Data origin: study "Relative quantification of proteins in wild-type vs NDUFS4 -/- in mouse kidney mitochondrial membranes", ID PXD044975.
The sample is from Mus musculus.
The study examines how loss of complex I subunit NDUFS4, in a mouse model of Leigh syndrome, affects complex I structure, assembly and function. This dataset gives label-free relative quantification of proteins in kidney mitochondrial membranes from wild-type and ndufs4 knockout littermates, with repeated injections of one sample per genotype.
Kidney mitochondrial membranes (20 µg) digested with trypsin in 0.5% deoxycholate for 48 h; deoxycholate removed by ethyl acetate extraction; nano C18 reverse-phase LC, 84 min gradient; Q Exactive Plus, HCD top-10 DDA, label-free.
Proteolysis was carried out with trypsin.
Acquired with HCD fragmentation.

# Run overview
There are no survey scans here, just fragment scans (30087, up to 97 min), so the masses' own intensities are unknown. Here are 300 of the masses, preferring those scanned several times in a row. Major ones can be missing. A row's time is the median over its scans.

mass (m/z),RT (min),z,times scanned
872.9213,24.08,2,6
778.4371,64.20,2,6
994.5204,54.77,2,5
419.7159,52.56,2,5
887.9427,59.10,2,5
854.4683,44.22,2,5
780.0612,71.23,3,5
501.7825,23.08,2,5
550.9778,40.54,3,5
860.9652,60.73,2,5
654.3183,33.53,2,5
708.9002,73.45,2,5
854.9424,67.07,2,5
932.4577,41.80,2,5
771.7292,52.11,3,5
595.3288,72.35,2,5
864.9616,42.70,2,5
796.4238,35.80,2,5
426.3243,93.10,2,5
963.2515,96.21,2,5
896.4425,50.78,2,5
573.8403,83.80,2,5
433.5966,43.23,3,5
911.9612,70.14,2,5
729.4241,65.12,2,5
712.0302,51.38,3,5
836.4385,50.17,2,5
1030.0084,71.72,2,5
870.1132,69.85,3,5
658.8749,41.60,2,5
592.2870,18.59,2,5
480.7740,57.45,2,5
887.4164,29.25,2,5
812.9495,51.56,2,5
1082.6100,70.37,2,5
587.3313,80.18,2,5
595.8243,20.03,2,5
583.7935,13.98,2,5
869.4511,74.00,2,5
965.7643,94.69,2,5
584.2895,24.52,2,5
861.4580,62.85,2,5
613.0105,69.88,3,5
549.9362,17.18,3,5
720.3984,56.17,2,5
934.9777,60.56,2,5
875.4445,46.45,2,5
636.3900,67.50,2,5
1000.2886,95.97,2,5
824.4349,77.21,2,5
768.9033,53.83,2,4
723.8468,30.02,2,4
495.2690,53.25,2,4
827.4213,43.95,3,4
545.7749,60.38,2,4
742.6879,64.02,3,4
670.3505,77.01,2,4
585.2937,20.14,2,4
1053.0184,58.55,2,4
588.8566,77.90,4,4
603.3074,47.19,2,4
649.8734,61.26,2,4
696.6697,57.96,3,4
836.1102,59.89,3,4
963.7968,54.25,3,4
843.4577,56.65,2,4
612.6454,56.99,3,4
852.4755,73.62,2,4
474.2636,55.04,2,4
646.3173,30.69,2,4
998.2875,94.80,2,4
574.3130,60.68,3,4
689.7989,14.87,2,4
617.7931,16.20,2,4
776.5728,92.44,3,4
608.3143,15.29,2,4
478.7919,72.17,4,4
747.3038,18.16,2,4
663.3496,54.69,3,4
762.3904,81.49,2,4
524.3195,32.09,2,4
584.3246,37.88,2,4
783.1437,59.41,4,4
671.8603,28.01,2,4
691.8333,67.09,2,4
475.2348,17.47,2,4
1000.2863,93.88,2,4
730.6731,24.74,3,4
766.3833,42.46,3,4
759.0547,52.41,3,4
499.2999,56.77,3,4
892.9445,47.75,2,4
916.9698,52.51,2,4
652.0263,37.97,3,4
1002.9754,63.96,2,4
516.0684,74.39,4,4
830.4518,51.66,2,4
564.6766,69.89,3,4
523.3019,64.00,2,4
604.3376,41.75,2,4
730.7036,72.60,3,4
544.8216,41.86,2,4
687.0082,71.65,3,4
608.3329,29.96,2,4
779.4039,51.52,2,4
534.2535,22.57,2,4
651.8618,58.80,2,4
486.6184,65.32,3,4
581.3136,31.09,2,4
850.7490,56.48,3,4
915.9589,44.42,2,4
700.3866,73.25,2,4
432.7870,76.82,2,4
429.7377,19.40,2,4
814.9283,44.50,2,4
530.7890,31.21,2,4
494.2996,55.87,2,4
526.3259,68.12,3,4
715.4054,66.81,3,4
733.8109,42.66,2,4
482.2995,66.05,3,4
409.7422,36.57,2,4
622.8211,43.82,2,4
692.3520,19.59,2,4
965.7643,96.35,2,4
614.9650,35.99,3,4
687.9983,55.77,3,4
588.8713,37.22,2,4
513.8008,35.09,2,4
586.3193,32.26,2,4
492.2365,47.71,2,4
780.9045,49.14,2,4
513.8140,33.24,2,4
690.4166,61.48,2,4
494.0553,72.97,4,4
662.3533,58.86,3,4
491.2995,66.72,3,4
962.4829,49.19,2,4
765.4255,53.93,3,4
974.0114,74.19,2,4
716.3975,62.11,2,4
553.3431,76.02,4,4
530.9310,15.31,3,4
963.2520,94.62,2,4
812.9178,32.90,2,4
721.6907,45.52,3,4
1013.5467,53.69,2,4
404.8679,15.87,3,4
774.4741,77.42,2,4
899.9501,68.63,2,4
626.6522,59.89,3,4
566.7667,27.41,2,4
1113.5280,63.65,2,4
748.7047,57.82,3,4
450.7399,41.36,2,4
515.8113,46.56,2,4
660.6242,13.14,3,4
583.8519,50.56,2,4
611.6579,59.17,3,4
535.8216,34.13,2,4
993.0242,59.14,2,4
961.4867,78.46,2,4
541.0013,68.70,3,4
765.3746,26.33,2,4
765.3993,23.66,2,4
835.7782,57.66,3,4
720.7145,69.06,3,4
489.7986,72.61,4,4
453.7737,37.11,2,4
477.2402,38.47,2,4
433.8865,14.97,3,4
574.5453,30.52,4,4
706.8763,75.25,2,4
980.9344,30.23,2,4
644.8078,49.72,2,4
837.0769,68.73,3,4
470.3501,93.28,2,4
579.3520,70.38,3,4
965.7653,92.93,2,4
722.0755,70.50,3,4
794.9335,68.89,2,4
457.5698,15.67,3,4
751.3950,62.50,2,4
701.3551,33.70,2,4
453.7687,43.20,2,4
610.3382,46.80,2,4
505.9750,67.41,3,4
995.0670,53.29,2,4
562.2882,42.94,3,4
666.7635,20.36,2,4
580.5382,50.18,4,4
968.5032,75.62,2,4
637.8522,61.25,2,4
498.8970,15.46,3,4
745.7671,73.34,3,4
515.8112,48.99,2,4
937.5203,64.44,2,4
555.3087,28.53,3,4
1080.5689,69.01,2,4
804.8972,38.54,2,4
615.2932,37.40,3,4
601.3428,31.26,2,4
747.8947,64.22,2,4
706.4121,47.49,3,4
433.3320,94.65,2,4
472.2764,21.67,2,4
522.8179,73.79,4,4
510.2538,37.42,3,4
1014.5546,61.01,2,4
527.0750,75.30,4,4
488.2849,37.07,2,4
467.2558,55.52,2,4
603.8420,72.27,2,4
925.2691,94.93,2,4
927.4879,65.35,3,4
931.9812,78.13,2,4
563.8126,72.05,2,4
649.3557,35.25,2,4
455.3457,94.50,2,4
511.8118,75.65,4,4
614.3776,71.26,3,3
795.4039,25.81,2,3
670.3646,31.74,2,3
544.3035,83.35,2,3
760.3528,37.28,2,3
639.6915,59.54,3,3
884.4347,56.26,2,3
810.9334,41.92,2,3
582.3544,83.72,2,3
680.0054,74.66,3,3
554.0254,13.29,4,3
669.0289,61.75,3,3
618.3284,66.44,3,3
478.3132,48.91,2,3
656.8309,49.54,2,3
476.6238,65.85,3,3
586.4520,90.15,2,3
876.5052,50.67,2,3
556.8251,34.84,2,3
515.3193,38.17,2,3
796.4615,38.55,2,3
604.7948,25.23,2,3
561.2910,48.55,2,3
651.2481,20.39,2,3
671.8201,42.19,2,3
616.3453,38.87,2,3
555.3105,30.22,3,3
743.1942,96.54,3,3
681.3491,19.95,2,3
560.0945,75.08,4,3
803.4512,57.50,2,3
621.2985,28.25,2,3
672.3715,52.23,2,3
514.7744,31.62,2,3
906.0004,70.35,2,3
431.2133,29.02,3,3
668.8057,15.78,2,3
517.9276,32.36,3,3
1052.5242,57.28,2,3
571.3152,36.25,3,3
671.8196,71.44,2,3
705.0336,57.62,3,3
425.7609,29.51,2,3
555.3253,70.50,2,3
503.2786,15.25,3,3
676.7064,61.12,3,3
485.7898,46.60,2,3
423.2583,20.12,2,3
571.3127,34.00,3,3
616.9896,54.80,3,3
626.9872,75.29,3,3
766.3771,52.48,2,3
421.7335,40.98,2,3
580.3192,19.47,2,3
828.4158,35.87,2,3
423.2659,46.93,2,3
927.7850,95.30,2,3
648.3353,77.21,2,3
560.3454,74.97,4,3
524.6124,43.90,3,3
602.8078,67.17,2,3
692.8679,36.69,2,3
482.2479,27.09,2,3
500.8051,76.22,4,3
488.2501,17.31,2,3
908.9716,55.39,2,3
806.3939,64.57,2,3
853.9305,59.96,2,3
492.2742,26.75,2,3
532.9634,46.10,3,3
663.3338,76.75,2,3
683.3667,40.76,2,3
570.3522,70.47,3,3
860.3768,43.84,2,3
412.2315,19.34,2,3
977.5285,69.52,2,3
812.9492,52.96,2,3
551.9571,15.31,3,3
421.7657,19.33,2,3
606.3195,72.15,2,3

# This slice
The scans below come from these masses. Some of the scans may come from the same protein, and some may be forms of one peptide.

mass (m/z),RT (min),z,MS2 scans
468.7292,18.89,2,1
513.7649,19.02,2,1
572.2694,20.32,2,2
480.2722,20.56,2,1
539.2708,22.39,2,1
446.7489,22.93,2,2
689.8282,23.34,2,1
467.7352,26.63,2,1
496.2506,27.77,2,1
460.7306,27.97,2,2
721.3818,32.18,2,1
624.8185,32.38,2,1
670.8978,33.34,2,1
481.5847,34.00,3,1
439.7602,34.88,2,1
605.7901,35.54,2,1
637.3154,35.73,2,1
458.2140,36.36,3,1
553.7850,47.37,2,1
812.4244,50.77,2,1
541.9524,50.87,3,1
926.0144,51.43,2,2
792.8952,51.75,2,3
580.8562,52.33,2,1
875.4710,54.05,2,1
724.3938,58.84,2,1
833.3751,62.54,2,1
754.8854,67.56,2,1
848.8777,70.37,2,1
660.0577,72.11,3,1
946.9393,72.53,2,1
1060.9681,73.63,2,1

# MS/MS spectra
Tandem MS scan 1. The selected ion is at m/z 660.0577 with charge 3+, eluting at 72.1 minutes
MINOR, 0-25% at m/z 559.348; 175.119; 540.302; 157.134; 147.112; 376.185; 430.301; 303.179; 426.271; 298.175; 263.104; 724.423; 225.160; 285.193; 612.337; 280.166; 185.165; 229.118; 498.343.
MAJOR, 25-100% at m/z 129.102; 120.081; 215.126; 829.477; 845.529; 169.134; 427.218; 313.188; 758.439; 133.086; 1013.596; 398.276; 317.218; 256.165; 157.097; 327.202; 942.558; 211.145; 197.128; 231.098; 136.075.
Best match: GVVGIPVTEIALAAQELGIK
Estimated confidence: very strong
From: 2-hydroxyacyl-CoA lyase 1 (Hacl1, Q9QXE0)
Assigned peaks: 129.102 a2, 147.112 y1, 157.097 b2, 256.165 b3, 280.166 int PVT-H2O, 285.193 a4, 298.175 int PVT, 313.188 b4, 317.218 y3, 327.202 int ALAA, 398.276 a5, 426.271 b5, 427.218 int PVTE, 430.301 y4, 540.302 int PVTEI, 559.348 y5, 758.439 y7, 829.477 y8, 942.558 y9, 1013.596 y10

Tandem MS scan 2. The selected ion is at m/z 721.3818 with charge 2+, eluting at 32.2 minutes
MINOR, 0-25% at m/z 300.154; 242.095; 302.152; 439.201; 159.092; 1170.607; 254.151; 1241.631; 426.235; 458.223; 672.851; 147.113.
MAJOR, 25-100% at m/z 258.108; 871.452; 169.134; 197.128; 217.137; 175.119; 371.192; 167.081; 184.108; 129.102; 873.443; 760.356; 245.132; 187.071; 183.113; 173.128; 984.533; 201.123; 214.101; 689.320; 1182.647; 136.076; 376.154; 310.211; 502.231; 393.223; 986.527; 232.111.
Best match: VTAGELGGNHLAFR
Estimated confidence: strong
From: 3-oxoacyl-[acyl-carrier-protein] reductase (Cbr4, Q91VT4)
Assigned peaks: 173.128 a2, 175.119 y1, 183.113 b2-H2O, 201.123 b2, 254.151 b3-H2O, 258.108 int AGE, 300.154 int GEL, 371.192 int AGEL, 393.223 y3, 458.223 b5, 871.452 y8, 984.533 y9, 1170.607 y11, 1241.631 y12

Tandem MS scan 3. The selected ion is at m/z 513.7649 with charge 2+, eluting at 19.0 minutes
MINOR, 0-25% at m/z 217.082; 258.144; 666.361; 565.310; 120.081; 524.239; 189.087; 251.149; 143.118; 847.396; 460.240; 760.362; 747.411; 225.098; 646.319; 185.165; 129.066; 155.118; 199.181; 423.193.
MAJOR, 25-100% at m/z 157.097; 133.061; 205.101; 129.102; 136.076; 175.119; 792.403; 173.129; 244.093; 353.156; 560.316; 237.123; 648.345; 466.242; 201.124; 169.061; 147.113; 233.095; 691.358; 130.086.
Best match: TNHLVTVEGG
Estimated confidence: very strong
From: Pyruvate dehydrogenase E1 component subunit beta, mitochondrial (Pdhb, Q9D051)
Assigned peaks: 133.061 y2, 244.093 y3-H2O, 353.156 b3, 466.242 b4, 565.310 b5, 648.345 b6-H2O, 666.361 b6, 747.411 b7-H2O

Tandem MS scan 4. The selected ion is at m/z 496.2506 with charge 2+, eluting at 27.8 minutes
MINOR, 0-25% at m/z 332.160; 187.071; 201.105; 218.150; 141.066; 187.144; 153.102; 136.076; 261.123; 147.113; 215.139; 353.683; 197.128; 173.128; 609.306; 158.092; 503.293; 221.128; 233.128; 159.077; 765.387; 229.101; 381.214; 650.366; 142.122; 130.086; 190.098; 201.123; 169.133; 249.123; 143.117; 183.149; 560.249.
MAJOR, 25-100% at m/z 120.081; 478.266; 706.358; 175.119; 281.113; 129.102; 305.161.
Best match: ADVPMPYAK
Estimated confidence: very strong
From: Pyruvate dehydrogenase E1 component subunit beta, mitochondrial (Pdhb, Q9D051)
Assigned peaks: 129.102 y1-H2O, 130.086 y1-NH3, 136.076 immonium Y, 147.113 y1, 159.077 a2, 187.071 b2, 201.123 y2-NH3, 218.150 y2, 332.160 int PYA, 353.683 y6²⁺, 381.214 y3, 478.266 y4, 609.306 y5, 706.358 y6

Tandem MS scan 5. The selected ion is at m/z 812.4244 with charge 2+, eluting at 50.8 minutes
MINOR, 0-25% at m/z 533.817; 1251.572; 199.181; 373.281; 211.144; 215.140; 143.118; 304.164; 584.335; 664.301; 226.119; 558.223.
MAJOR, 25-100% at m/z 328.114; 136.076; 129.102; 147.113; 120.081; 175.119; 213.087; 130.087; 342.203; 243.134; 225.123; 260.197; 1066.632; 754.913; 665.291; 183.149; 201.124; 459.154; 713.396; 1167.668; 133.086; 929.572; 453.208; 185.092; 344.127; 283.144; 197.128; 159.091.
Best match: DPDMVHNTVLELIK
Estimated confidence: very strong
From: 2,4-dienoyl-CoA reductase [(3E)-enoyl-CoA-producing], mitochondrial (Decr1, Q9CQ62)
Assigned peaks: 129.102 y1-H2O, 130.087 y1-NH3, 147.113 y1, 185.092 a2, 213.087 b2, 260.197 y2, 328.114 b3, 342.203 int VLE, 344.127 int PDM, 373.281 y3, 459.154 b4, 533.817 y9²⁺, 558.223 b5, 754.913 y13²⁺, 929.572 y8, 1066.632 y9, 1251.572 b11

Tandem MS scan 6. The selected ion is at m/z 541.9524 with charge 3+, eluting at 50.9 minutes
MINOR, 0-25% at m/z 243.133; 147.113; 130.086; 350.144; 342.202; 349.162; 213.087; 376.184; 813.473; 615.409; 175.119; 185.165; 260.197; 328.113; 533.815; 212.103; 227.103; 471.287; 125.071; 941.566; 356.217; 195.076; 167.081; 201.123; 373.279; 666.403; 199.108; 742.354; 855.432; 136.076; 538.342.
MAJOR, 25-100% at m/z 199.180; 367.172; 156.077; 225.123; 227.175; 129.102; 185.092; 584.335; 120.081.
Same neutral mass as scan 5, at another charge and at about the same time. Recurring here: scan 5's b2, b3, y1, y2, y3 and y9²⁺.
Best match: DPDMVHNTVLELIK
Estimated confidence: very strong
From: 2,4-dienoyl-CoA reductase [(3E)-enoyl-CoA-producing], mitochondrial (Decr1, Q9CQ62)
Assigned peaks: 129.102 y1-H2O, 130.086 y1-NH3, 147.113 y1, 185.092 a2, 195.076 b2-H2O, 213.087 b2, 260.197 y2, 328.113 b3, 373.279 y3, 533.815 y9²⁺, 615.409 y5

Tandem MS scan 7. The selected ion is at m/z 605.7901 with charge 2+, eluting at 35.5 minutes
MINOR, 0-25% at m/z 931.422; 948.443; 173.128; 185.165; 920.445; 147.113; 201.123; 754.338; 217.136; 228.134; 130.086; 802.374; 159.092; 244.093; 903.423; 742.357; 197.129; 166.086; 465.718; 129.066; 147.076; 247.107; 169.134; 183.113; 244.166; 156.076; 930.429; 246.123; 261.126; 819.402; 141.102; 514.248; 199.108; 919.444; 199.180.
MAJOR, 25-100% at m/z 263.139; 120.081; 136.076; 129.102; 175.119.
Best match: QYLREEEPF
Estimated confidence: very strong
From: 3-hydroxyisobutyrate dehydrogenase, mitochondrial (Hibadh, Q99L13)
Assigned peaks: 120.081 immonium F, 136.076 immonium Y, 166.086 y1, 263.139 y2, 465.718 b7-H2O²⁺, 514.248 b8-H2O²⁺, 802.374 b6-NH3, 819.402 b6, 919.444 y7, 920.445 a7, 930.429 b7-H2O, 931.422 b7-NH3, 948.443 b7

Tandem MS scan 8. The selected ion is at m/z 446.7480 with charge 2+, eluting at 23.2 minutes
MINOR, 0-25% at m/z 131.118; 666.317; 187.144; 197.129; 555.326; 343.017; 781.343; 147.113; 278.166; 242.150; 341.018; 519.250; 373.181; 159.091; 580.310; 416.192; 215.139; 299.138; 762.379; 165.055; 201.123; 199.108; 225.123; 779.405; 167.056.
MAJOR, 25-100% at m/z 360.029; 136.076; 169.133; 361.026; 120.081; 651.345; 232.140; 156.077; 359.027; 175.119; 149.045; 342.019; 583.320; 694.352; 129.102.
Best match: LQALYER
Estimated confidence: very strong
From: L-2-hydroxyglutarate dehydrogenase, mitochondrial (L2hgdh, Q91YP0)
Assigned peaks: 136.076 immonium Y, 175.119 y1, 225.123 b2-NH3, 242.150 b2, 580.310 y4, 651.345 y5, 762.379 y6-NH3, 779.405 y6

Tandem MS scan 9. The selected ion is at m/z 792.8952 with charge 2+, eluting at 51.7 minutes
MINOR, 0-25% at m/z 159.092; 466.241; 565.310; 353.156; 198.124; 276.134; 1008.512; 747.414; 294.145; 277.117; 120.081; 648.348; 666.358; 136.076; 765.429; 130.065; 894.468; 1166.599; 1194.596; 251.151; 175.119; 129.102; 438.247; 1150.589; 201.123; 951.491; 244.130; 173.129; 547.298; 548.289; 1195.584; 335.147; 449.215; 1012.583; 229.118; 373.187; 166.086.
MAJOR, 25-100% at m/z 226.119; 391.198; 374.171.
Relative to scan 3, the neutral mass is about 558.26 Da heavier. The peaks in common include that scan's b3, b4, b5 and b6.
Best match: TNHLVTVEGGWPQF
Estimated confidence: very strong
From: Pyruvate dehydrogenase E1 component subunit beta, mitochondrial (Pdhb, Q9D051)
Assigned peaks: 120.081 immonium F, 159.092 immonium W, 166.086 y1, 173.129 int VT-CO, 198.124 int PQ-CO, 201.123 int VT, 226.119 int PQ, 229.118 int VE, 251.151 int HL, 276.134 y2-H2O, 277.117 y2-NH3, 294.145 y2, 335.147 b3-H2O, 353.156 b3, 373.187 y3-H2O, 374.171 y3-NH3, 391.198 y3, 438.247 a4, 449.215 b4-NH3, 466.241 b4, 547.298 b5-H2O, 548.289 b5-NH3, 565.310 b5, 648.348 b6-H2O, 666.358 b6, 747.414 b7-H2O, 765.429 b7, 894.468 b8, 951.491 b9, 1008.512 b10, 1166.599 a11, 1194.596 b11

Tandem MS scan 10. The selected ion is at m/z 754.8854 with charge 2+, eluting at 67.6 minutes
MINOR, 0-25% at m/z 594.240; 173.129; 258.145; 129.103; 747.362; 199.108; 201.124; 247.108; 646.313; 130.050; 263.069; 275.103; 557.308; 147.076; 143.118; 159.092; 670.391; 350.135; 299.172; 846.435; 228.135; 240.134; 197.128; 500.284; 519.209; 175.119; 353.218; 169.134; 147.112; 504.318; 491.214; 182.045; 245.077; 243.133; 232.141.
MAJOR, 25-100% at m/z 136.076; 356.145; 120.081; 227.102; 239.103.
Best match: SLGLFGIQVPEEYG
Estimated confidence: moderate
From: Complex I assembly factor ACAD9, mitochondrial (Acad9, Q8JZN5), if the peptide is right
Assigned peaks: 120.081 immonium F, 136.076 immonium Y, 169.134 int VP-CO, 173.129 a2, 197.128 int VP, 199.108 int PE-CO, 201.124 b2, 227.102 int PE, 228.135 int QV, 239.103 y2, 240.134 b3-H2O, 258.145 b3, 299.172 int GIQ, 350.135 y3-H2O, 353.218 b4-H2O, 356.145 int PEE, 500.284 b5-H2O, 519.209 int PEEY, 557.308 b6-H2O, 594.240 y5, 670.391 b7-H2O

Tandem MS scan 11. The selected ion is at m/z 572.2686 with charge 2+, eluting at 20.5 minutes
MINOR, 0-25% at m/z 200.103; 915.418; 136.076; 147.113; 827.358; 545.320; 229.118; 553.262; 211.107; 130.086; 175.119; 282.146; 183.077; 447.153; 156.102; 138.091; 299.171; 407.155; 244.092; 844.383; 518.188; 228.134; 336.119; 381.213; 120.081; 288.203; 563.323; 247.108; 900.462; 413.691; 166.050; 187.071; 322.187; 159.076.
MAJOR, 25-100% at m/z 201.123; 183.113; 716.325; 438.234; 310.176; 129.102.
Best match: EVAQYDGAYK
Estimated confidence: very strong
From: Pyruvate dehydrogenase E1 component subunit beta, mitochondrial (Pdhb, Q9D051)
Assigned peaks: 129.102 y1-H2O, 130.086 y1-NH3, 136.076 immonium Y, 147.113 y1, 200.103 int AQ, 201.123 a2, 211.107 b2-H2O, 229.118 b2, 244.092 int DGA, 282.146 b3-H2O, 299.171 int VAQ, 310.176 y2, 336.119 int YDG, 381.213 y3, 407.155 int QYD, 413.691 y7-H2O²⁺, 438.234 y4, 553.262 y5, 716.325 y6, 827.358 y7-NH3, 844.383 y7, 915.418 y8

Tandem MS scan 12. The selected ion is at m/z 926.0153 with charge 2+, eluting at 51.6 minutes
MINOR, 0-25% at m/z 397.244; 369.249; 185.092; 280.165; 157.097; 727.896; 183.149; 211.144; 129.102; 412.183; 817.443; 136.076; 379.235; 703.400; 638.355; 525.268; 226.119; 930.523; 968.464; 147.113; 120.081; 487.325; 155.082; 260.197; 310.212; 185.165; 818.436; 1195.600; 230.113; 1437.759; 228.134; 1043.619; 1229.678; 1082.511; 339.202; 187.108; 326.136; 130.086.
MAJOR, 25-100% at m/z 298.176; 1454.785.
Best match: SPLVPGAGEIINTDNIIK
Estimated confidence: very strong
From: ATP-binding cassette sub-family D member 3 (Abcd3, P55096)
Assigned peaks: 129.102 y1-H2O, 130.086 y1-NH3, 147.113 y1, 155.082 int PG, 157.097 a2, 183.149 int PL-CO, 185.092 b2, 211.144 int PL, 226.119 int PGA, 228.134 int IN, 260.197 y2, 280.165 b3-H2O, 298.176 b3, 310.212 int PLV, 369.249 a4, 379.235 b4-H2O, 397.244 b4, 412.183 int PGAGE, 487.325 y4, 525.268 int PGAGEI, 703.400 y6, 727.896 y14²⁺, 817.443 y7, 930.523 y8, 1043.619 y9, 1229.678 y11, 1437.759 y14-NH3, 1454.785 y14

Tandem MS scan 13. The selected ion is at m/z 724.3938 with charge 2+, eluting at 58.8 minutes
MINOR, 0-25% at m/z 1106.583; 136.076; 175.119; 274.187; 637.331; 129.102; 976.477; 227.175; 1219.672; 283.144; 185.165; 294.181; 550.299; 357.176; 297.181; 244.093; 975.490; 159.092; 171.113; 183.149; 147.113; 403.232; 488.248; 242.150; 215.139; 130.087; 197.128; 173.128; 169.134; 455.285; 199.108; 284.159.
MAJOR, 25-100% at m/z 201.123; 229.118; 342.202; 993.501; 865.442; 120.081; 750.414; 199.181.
Best match: DILIQDLSFEVR
Estimated confidence: very strong
From: ATP-binding cassette sub-family D member 3 (Abcd3, P55096)
Assigned peaks: 120.081 immonium F, 175.119 y1, 199.181 int IL-CO, 201.123 a2, 227.175 int IL, 229.118 b2, 242.150 int IQ, 244.093 int QD, 274.187 y2, 342.202 b3, 357.176 int IQD, 403.232 y3, 455.285 b4, 488.248 y8-H2O²⁺, 550.299 y4, 637.331 y5, 750.414 y6, 865.442 y7, 975.490 y8-H2O, 976.477 y8-NH3, 993.501 y8, 1106.583 y9, 1219.672 y10

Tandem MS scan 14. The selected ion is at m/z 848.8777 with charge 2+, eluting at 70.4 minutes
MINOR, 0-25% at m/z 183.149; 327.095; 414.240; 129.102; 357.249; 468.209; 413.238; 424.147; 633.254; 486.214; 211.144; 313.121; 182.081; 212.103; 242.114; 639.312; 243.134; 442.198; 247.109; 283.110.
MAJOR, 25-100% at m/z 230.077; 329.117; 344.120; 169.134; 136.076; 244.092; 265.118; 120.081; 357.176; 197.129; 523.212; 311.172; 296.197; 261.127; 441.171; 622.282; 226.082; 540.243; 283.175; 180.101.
Best match: DNNPVVMLENELM[Oxidation]Y
Estimated confidence: strong
From: Pyruvate dehydrogenase E1 component subunit beta, mitochondrial (Pdhb, Q9D051)
Assigned peaks: 136.076 immonium Y, 169.134 int PV-CO, 182.081 y1, 197.129 int PV, 212.103 int NP, 226.082 int EN-H2O, 230.077 b2, 243.134 int LE, 244.092 int EN, 261.127 int LM[Oxidation], 265.118 y2-CH4SO, 296.197 int PVV, 311.172 int NPV, 327.095 b3-NH3, 329.117 y2, 344.120 b3, 357.176 int LEN, 424.147 b4-NH3, 441.171 b4, 442.198 y3, 523.212 b5-NH3, 540.243 b5, 622.282 b6-NH3, 639.312 b6

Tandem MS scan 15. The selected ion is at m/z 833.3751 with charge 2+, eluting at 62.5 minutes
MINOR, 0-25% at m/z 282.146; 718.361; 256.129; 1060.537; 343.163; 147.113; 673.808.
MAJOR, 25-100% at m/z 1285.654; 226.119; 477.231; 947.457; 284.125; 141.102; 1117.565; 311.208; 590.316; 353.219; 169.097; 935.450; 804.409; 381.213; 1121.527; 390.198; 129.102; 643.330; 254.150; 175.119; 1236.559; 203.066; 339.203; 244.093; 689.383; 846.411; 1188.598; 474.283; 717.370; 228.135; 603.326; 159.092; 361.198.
Best match: DSVQDWMDVLSGGEK
Estimated confidence: very strong
From: ATP-binding cassette sub-family D member 3 (Abcd3, P55096)
Assigned peaks: 129.102 y1-H2O, 147.113 y1, 159.092 immonium W, 203.066 b2, 244.093 int GGE, 284.125 b3-H2O, 343.163 int VQD, 390.198 y4, 477.231 y5, 590.316 y6, 673.808 y12-H2O²⁺, 689.383 y7, 804.409 y8, 935.450 y9, 1121.527 y10, 1236.559 y11

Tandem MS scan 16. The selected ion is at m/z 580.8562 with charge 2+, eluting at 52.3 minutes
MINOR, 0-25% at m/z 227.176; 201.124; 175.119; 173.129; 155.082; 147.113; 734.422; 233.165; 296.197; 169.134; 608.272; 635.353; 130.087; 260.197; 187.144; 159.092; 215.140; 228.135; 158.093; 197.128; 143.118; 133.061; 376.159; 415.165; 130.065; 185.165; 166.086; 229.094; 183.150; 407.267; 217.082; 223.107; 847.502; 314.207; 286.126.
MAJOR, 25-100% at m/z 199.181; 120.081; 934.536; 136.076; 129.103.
Best match: LISLVNNFLK
Estimated confidence: very strong
From: ATP-binding cassette sub-family D member 3 (Abcd3, P55096)
Assigned peaks: 120.081 immonium F, 129.103 y1-H2O, 130.087 y1-NH3, 147.113 y1, 173.129 int IS-CO, 199.181 a2, 201.124 int IS, 227.176 b2, 229.094 int NN, 260.197 y2, 296.197 b3-H2O, 314.207 b3, 376.159 int NNF, 407.267 y3, 635.353 y5, 734.422 y6, 847.502 y7, 934.536 y8

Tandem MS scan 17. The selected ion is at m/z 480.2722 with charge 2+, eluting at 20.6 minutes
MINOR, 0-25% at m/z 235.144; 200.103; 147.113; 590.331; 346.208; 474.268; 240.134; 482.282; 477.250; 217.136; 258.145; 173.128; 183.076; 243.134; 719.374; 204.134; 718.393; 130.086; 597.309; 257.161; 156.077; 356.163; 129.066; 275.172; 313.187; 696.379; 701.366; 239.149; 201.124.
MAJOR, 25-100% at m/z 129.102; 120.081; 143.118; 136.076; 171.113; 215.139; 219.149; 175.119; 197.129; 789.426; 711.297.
Best match: AVAQLMAQK
Estimated confidence: very strong
From: 3-oxoacyl-[acyl-carrier-protein] reductase (Cbr4, Q91VT4)
Assigned peaks: 129.102 y1-H2O, 130.086 y1-NH3, 143.118 a2, 147.113 y1, 171.113 b2, 257.161 y2-H2O, 258.145 y2-NH3, 275.172 y2, 313.187 int AQL, 346.208 y3, 477.250 y4, 590.331 y5, 597.309 b6-NH3, 701.366 y6-NH3, 718.393 y6, 789.426 y7

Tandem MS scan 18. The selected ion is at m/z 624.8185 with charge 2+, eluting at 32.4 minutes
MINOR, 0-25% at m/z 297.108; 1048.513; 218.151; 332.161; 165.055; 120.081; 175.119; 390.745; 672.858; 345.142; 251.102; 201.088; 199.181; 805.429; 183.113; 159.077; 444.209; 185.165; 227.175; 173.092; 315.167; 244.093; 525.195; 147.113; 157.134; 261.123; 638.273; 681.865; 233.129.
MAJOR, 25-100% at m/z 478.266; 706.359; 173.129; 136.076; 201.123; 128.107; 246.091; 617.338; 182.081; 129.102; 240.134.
Against scan 4, the neutral mass is about 257.14 Da heavier. The peaks in common include that scan's y1, y2, y4 and y6. Shifted by that mass: that scan's b2 to 444.209 (b5 here).
Best match: VTGADVPMPYAK
Estimated confidence: very strong
From: Pyruvate dehydrogenase E1 component subunit beta, mitochondrial (Pdhb, Q9D051)
Assigned peaks: 129.102 y1-H2O, 136.076 immonium Y, 147.113 y1, 159.077 int TG, 173.129 a2, 183.113 b2-H2O, 201.123 b2, 218.151 y2, 233.129 int PY-CO, 240.134 b3-H2O, 244.093 int GAD, 261.123 int PY, 332.161 int PYA, 345.142 int TGAD, 444.209 b5, 478.266 y4, 706.359 y6, 805.429 y7, 1048.513 y10

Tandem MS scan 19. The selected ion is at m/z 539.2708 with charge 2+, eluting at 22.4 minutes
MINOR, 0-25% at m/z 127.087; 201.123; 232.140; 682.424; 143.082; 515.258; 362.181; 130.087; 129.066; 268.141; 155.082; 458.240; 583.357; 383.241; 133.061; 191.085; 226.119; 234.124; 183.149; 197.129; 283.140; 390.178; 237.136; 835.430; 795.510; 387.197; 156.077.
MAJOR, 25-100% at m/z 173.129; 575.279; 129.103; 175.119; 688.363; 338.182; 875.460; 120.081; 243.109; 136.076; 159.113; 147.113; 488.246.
Best match: AGNFISPSER
Estimated confidence: very strong
From: 2,4-dienoyl-CoA reductase [(3E)-enoyl-CoA-producing], mitochondrial (Decr1, Q9CQ62)
Assigned peaks: 120.081 immonium F, 129.066 b2, 175.119 y1, 243.109 b3, 362.181 a4, 390.178 b4, 488.246 y4, 575.279 y5, 688.363 y6, 835.430 y7

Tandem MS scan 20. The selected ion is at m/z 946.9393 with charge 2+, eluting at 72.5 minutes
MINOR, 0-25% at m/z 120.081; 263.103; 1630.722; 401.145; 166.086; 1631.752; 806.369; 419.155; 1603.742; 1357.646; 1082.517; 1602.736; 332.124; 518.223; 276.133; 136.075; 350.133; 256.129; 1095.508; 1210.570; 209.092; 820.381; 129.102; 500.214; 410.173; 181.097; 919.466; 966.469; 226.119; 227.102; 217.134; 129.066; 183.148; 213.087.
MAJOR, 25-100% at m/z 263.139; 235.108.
Compared with scan 7, this peptide measures about 682.30 Da heavier. Shared peaks include that scan's y1 and y2. Shifted by that mass: scan 7's b7 to 1630.722 (b13 here).
Best match: DFSSVFQYLREEEPF
Estimated confidence: very strong
From: 3-hydroxyisobutyrate dehydrogenase, mitochondrial (Hibadh, Q99L13)
Assigned peaks: 120.081 immonium F, 136.075 immonium Y, 166.086 y1, 209.092 int EP-H2O, 227.102 int EP, 235.108 a2, 263.103 b2, 263.139 y2, 276.133 int FQ, 332.124 b3-H2O, 350.133 b3, 419.155 b4-H2O, 518.223 b5-H2O, 806.369 y6, 1082.517 y8, 1210.570 y9, 1357.646 y10, 1602.736 a13, 1603.742 a13+i, 1630.722 b13

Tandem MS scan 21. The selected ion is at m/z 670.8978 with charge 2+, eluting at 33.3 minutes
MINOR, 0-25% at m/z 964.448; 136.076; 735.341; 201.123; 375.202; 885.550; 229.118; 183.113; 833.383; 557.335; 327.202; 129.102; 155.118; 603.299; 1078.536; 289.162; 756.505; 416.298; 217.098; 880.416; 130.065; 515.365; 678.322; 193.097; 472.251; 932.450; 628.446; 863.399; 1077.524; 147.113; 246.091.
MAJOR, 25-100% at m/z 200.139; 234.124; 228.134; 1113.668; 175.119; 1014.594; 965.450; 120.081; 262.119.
Best match: NIVEEQLVLKR
Estimated confidence: very strong
From: Complex I assembly factor ACAD9, mitochondrial (Acad9, Q8JZN5)
Assigned peaks: 175.119 y1, 200.139 a2, 201.123 int VE-CO, 228.134 b2, 229.118 int VE, 327.202 b3, 416.298 y3, 515.365 y4, 557.335 y9²⁺, 628.446 y5, 756.505 y6, 885.550 y7, 1014.594 y8, 1113.668 y9
Likely interfering peptide: NFITQGPYENR (2+), giving 262.119 b2, 289.162 y2, 375.202 b3, 678.322 y5, 735.341 y6, 863.399 y7, 964.448 y8

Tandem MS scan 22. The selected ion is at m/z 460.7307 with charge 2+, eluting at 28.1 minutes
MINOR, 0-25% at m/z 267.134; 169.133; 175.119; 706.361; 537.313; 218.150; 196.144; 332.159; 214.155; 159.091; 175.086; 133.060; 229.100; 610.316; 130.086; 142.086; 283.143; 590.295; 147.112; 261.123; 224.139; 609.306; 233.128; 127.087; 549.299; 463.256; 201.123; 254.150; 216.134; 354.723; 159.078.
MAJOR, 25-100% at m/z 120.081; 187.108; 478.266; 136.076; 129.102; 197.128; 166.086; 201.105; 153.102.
Against scan 4, this peptide measures about 71.04 Da lighter. Recurring here: scan 4's y1, y2, y4, y5 and y6.
Best match: DVPMPYAK
Estimated confidence: very strong
From: Pyruvate dehydrogenase E1 component subunit beta, mitochondrial (Pdhb, Q9D051)
Assigned peaks: 129.102 y1-H2O, 130.086 y1-NH3, 136.076 immonium Y, 147.112 y1, 187.108 a2, 201.123 y2-NH3, 218.150 y2, 332.159 int PYA, 478.266 y4, 609.306 y5, 706.361 y6

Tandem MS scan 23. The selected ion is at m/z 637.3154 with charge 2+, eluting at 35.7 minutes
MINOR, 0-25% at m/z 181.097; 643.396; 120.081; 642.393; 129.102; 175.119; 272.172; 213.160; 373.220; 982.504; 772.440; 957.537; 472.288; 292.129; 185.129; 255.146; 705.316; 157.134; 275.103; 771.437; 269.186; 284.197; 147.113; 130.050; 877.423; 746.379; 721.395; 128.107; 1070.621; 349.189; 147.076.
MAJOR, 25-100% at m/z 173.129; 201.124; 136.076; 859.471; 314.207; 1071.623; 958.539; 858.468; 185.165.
Best match: YQGGFGTTLMAK
Estimated confidence: moderate
From: 3-hydroxyisobutyrate dehydrogenase, mitochondrial (Hibadh, Q99L13), if the peptide is right
Assigned peaks: 120.081 immonium F, 129.102 y1-H2O, 136.076 immonium Y, 147.113 y1, 201.124 y2-NH3, 275.103 b2-NH3, 292.129 b2, 349.189 y3, 721.395 y7, 982.504 y10

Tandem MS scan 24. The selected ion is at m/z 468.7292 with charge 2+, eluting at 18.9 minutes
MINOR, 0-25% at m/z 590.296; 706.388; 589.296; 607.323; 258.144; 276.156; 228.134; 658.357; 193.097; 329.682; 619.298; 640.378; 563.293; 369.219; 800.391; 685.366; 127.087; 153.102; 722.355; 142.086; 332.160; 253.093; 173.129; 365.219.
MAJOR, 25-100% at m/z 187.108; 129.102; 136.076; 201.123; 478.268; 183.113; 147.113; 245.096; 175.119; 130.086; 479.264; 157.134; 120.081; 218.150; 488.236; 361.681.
Compared with scan 22, the neutral mass is about 16.00 Da heavier. Shared peaks include scan 22's y1, y2 and y4. Shifted by that mass: scan 22's y6 to 722.355.
Best match: DVPM[Oxidation]PYAK
Estimated confidence: very strong
From: Pyruvate dehydrogenase E1 component subunit beta, mitochondrial (Pdhb, Q9D051)
Assigned peaks: 129.102 y1-H2O, 130.086 y1-NH3, 136.076 immonium Y, 147.113 y1, 187.108 a2, 201.123 y2-NH3, 218.150 y2, 329.682 y6-CH4SO²⁺, 332.160 int PYA, 361.681 y6²⁺, 478.268 y4, 658.357 y6-CH4SO, 722.355 y6

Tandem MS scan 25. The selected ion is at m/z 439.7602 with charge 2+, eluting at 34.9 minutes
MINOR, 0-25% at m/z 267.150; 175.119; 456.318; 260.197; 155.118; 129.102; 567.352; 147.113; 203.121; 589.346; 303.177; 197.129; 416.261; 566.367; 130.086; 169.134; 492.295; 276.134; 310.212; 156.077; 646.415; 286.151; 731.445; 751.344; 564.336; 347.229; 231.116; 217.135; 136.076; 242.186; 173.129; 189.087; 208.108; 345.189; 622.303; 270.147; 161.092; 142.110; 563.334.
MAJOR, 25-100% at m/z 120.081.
Best match: FFQPVLK
Estimated confidence: very strong
From: 2,4-dienoyl-CoA reductase [(3E)-enoyl-CoA-producing], mitochondrial (Decr1, Q9CQ62)
Assigned peaks: 120.081 immonium F, 129.102 y1-H2O, 130.086 y1-NH3, 147.113 y1, 169.134 int PV-CO, 197.129 int PV, 242.186 y2-H2O, 260.197 y2, 267.150 a2, 276.134 int FQ, 310.212 int PVL, 456.318 y4, 567.352 y5-NH3, 731.445 y6

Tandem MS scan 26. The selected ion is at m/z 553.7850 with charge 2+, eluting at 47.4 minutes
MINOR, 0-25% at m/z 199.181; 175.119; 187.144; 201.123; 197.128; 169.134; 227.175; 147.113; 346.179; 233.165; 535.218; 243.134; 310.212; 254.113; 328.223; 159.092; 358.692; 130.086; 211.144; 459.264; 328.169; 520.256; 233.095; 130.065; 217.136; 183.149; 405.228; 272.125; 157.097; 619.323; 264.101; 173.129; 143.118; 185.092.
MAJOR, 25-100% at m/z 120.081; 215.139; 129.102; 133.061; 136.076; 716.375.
Best match: IITMLPSSMN
Estimated confidence: very strong
From: 3-hydroxyisobutyrate dehydrogenase, mitochondrial (Hibadh, Q99L13)
Assigned peaks: 133.061 y1, 199.181 a2, 227.175 b2, 264.101 y2, 310.212 b3-H2O, 328.223 b3, 459.264 b4, 535.218 y5

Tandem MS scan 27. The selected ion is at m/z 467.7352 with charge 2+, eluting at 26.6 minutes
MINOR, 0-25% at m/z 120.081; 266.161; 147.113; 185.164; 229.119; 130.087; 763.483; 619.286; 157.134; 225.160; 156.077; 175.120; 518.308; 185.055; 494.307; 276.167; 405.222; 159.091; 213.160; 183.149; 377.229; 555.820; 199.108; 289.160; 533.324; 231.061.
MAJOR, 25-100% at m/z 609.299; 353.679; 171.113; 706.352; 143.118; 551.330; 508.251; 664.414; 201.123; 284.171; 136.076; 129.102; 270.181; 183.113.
Best match: LDPTGRFE
Estimated confidence: weak
From: 2,4-dienoyl-CoA reductase [(3E)-enoyl-CoA-producing], mitochondrial (Decr1, Q9CQ62), if the peptide is right
Assigned peaks: 120.081 immonium F, 201.123 a2, 229.119 b2, 353.679 y6²⁺, 508.251 y4, 609.299 y5, 706.352 y6

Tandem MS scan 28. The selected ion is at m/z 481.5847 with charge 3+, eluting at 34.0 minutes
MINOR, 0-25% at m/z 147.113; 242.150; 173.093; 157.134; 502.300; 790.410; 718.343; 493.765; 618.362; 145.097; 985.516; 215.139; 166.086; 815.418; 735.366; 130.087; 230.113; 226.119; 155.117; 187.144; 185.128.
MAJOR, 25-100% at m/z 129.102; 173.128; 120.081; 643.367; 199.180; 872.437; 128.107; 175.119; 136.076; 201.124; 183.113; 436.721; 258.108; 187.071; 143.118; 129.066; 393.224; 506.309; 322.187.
Against scan 2, this peptide measures about 0.98 Da heavier. Recurring here: scan 2's b2, y1 and y3. Shifted by that mass: scan 2's y8 to 872.437, y9 to 985.516.
Best match: VTAGELGGN[Deamidated]HLAFR
Estimated confidence: strong
From: 3-oxoacyl-[acyl-carrier-protein] reductase (Cbr4, Q91VT4)
Assigned peaks: 120.081 immonium F, 129.066 int AG, 145.097 int TA-CO, 157.134 int LA-CO, 173.093 int TA, 173.128 a2, 175.119 y1, 183.113 b2-H2O, 185.128 int LA, 187.071 int GE, 201.124 b2, 230.113 int TAG, 258.108 int AGE, 322.187 y2, 393.224 y3, 436.721 y8²⁺, 506.309 y4, 643.367 y5, 815.418 y7, 872.437 y8, 985.516 y9

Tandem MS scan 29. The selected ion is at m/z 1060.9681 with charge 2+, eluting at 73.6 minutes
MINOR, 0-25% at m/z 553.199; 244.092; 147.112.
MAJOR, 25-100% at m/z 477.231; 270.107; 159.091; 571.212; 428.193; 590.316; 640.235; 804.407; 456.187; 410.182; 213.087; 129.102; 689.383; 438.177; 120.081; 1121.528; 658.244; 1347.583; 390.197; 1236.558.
Relative to scan 15, the neutral mass is about 455.19 Da heavier. Recurring here: scan 15's y1, y4, y5, y6, y7, y8, y10 and y11. Shifted by that mass: scan 15's b2 to 658.244 (b6 here).
Best match: [Delta:H(2)C(2)]-EGGWDSVQDWMDVLSGGEK
Estimated confidence: strong
From: ATP-binding cassette sub-family D member 3 (Abcd3, P55096)
Assigned peaks: 129.102 y1-H2O, 147.112 y1, 159.091 immonium W, 213.087 b2, 244.092 int QD, 270.107 b3, 390.197 y4, 428.193 a4, 438.177 b4-H2O, 456.187 b4, 477.231 y5, 553.199 b5-H2O, 571.212 b5, 590.316 y6, 640.235 b6-H2O, 658.244 b6, 689.383 y7, 804.407 y8, 1121.528 y10, 1236.558 y11, 1347.583 y12-NH3

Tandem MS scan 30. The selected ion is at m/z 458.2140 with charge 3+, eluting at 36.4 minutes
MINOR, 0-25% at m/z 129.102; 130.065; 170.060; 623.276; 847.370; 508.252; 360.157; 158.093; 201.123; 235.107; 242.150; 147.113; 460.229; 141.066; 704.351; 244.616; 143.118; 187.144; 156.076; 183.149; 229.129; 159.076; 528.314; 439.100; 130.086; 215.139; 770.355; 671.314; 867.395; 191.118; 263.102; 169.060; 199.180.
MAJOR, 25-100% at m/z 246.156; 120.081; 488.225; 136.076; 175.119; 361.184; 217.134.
Best match: EGYRPFDFDAR
Estimated confidence: very strong
From: L-2-hydroxyglutarate dehydrogenase, mitochondrial (L2hgdh, Q91YP0)
Assigned peaks: 120.081 immonium F, 136.076 immonium Y, 158.093 y1-NH3, 159.076 a2, 169.060 b2-H2O, 175.119 y1, 229.129 y2-NH3, 235.107 int FD-CO, 244.616 b4-H2O²⁺, 246.156 y2, 263.102 int FD, 360.157 int PFD, 361.184 y3, 488.225 b4-H2O, 508.252 y4, 623.276 y5, 770.355 y6, 847.370 b7-H2O, 867.395 y7

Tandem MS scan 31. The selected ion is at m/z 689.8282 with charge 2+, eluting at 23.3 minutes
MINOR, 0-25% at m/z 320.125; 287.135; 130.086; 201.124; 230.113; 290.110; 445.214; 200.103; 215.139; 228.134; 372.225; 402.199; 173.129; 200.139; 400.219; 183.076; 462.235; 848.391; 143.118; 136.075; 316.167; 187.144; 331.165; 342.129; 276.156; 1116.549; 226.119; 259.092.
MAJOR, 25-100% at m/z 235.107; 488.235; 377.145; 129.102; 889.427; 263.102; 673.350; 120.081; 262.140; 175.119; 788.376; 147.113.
Best match: DFGGITN[Deamidated]GKPEDK
Estimated confidence: very strong
From: Complex I assembly factor ACAD9, mitochondrial (Acad9, Q8JZN5)
Assigned peaks: 120.081 immonium F, 129.102 y1-H2O, 130.086 y1-NH3, 147.113 y1, 187.144 int IT-CO, 215.139 int IT, 228.134 int GGI, 235.107 a2, 262.140 y2, 263.102 b2, 320.125 b3, 342.129 int PED, 377.145 b4, 402.199 int TN[Deamidated]GK, 445.214 y8²⁺, 488.235 y4, 673.350 y6, 788.376 y7, 889.427 y8, 1116.549 y11

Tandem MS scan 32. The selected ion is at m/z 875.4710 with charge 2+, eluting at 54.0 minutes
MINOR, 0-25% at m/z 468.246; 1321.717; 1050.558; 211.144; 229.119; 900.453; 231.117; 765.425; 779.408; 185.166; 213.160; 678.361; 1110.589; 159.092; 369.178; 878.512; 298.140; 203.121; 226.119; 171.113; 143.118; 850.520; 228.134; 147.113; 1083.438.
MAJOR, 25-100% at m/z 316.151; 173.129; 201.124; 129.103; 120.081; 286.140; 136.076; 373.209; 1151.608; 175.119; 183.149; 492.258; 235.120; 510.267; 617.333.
Best match: TVDLGLTGDLGVVHPSLG
Estimated confidence: very strong
From: Complex I assembly factor ACAD9, mitochondrial (Acad9, Q8JZN5)
Assigned peaks: 171.113 y2-H2O, 173.129 a2, 201.124 b2, 229.119 int DL, 235.120 int HP, 286.140 int DLG, 298.140 b3-H2O, 316.151 b3, 373.209 y4, 468.246 b5-H2O, 492.258 y5-H2O, 510.267 y5, 765.425 y8, 878.512 y9, 1050.558 y11, 1151.608 y12, 1321.717 y14

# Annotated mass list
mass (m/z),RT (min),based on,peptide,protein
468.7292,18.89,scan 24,DVPM[Oxidation]PYAK,Pdhb
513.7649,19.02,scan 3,TNHLVTVEGG,Pdhb
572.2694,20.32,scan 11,EVAQYDGAYK,Pdhb
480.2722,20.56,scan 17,AVAQLMAQK,Cbr4
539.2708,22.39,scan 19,AGNFISPSER,Decr1
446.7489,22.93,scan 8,LQALYER,L2hgdh
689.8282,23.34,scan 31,DFGGITN[Deamidated]GKPEDK,Acad9
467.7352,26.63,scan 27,LDPTGRFE (only a guess),"Decr1, if the peptide is right"
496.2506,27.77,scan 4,ADVPMPYAK,Pdhb
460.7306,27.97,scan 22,DVPMPYAK,Pdhb
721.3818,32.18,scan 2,VTAGELGGNHLAFR,Cbr4
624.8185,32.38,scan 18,VTGADVPMPYAK,Pdhb
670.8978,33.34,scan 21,NIVEEQLVLKR,Acad9
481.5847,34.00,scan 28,VTAGELGGN[Deamidated]HLAFR,Cbr4
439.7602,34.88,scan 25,FFQPVLK,Decr1
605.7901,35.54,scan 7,QYLREEEPF,Hibadh
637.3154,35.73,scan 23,YQGGFGTTLMAK (uncertain),"Hibadh, if the peptide is right"
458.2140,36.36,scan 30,EGYRPFDFDAR,L2hgdh
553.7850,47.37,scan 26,IITMLPSSMN,Hibadh
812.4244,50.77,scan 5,DPDMVHNTVLELIK,Decr1
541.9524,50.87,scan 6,DPDMVHNTVLELIK,Decr1
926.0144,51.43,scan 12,SPLVPGAGEIINTDNIIK,Abcd3
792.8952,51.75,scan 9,TNHLVTVEGGWPQF,Pdhb
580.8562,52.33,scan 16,LISLVNNFLK,Abcd3
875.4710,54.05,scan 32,TVDLGLTGDLGVVHPSLG,Acad9
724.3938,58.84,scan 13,DILIQDLSFEVR,Abcd3
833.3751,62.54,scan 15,DSVQDWMDVLSGGEK,Abcd3
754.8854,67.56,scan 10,SLGLFGIQVPEEYG (uncertain),"Acad9, if the peptide is right"
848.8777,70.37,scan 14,DNNPVVMLENELM[Oxidation]Y,Pdhb
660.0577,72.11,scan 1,GVVGIPVTEIALAAQELGIK,Hacl1
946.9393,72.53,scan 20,DFSSVFQYLREEEPF,Hibadh
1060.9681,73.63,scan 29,[Delta:H(2)C(2)]-EGGWDSVQDWMDVLSGGEK,Abcd3

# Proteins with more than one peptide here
- Scans 2, 17 and 28: 2 peptides of 3-oxoacyl-[acyl-carrier-protein] reductase (Cbr4, Q91VT4). These scans cover residues 17-25 and 41-54 of its 236 residues.
- Scans 3, 4, 9, 11, 14, 18, 22 and 24: 7 peptides of Pyruvate dehydrogenase E1 component subunit beta, mitochondrial (Pdhb, Q9D051). These scans cover residues 59-68, 193-206, 286-299 and 325-336 of its 359 residues.
- Scans 5, 6, 19 and 25: 3 peptides of 2,4-dienoyl-CoA reductase [(3E)-enoyl-CoA-producing], mitochondrial (Decr1, Q9CQ62). These scans cover residues 43-49, 120-133 and 146-155 of its 335 residues. Scan 27 may belong here too.
- Scans 7, 20 and 26: 3 peptides of 3-hydroxyisobutyrate dehydrogenase, mitochondrial (Hibadh, Q99L13). These scans cover residues 98-107 and 321-335 of its 335 residues. Scan 23 may belong here too.
- Scans 8 and 30: 2 peptides of L-2-hydroxyglutarate dehydrogenase, mitochondrial (L2hgdh, Q91YP0). These scans cover residues 150-156 and 337-347 of its 464 residues.
- Scans 12, 13, 15, 16 and 29: 5 peptides of ATP-binding cassette sub-family D member 3 (Abcd3, P55096). These scans cover residues 135-144, 424-441, 453-464 and 558-576 of its 659 residues.
- Scans 21, 31 and 32: 3 peptides of Complex I assembly factor ACAD9, mitochondrial (Acad9, Q8JZN5). These scans cover residues 254-266, 482-499 and 526-536 of its 625 residues. Scan 10 may belong here too.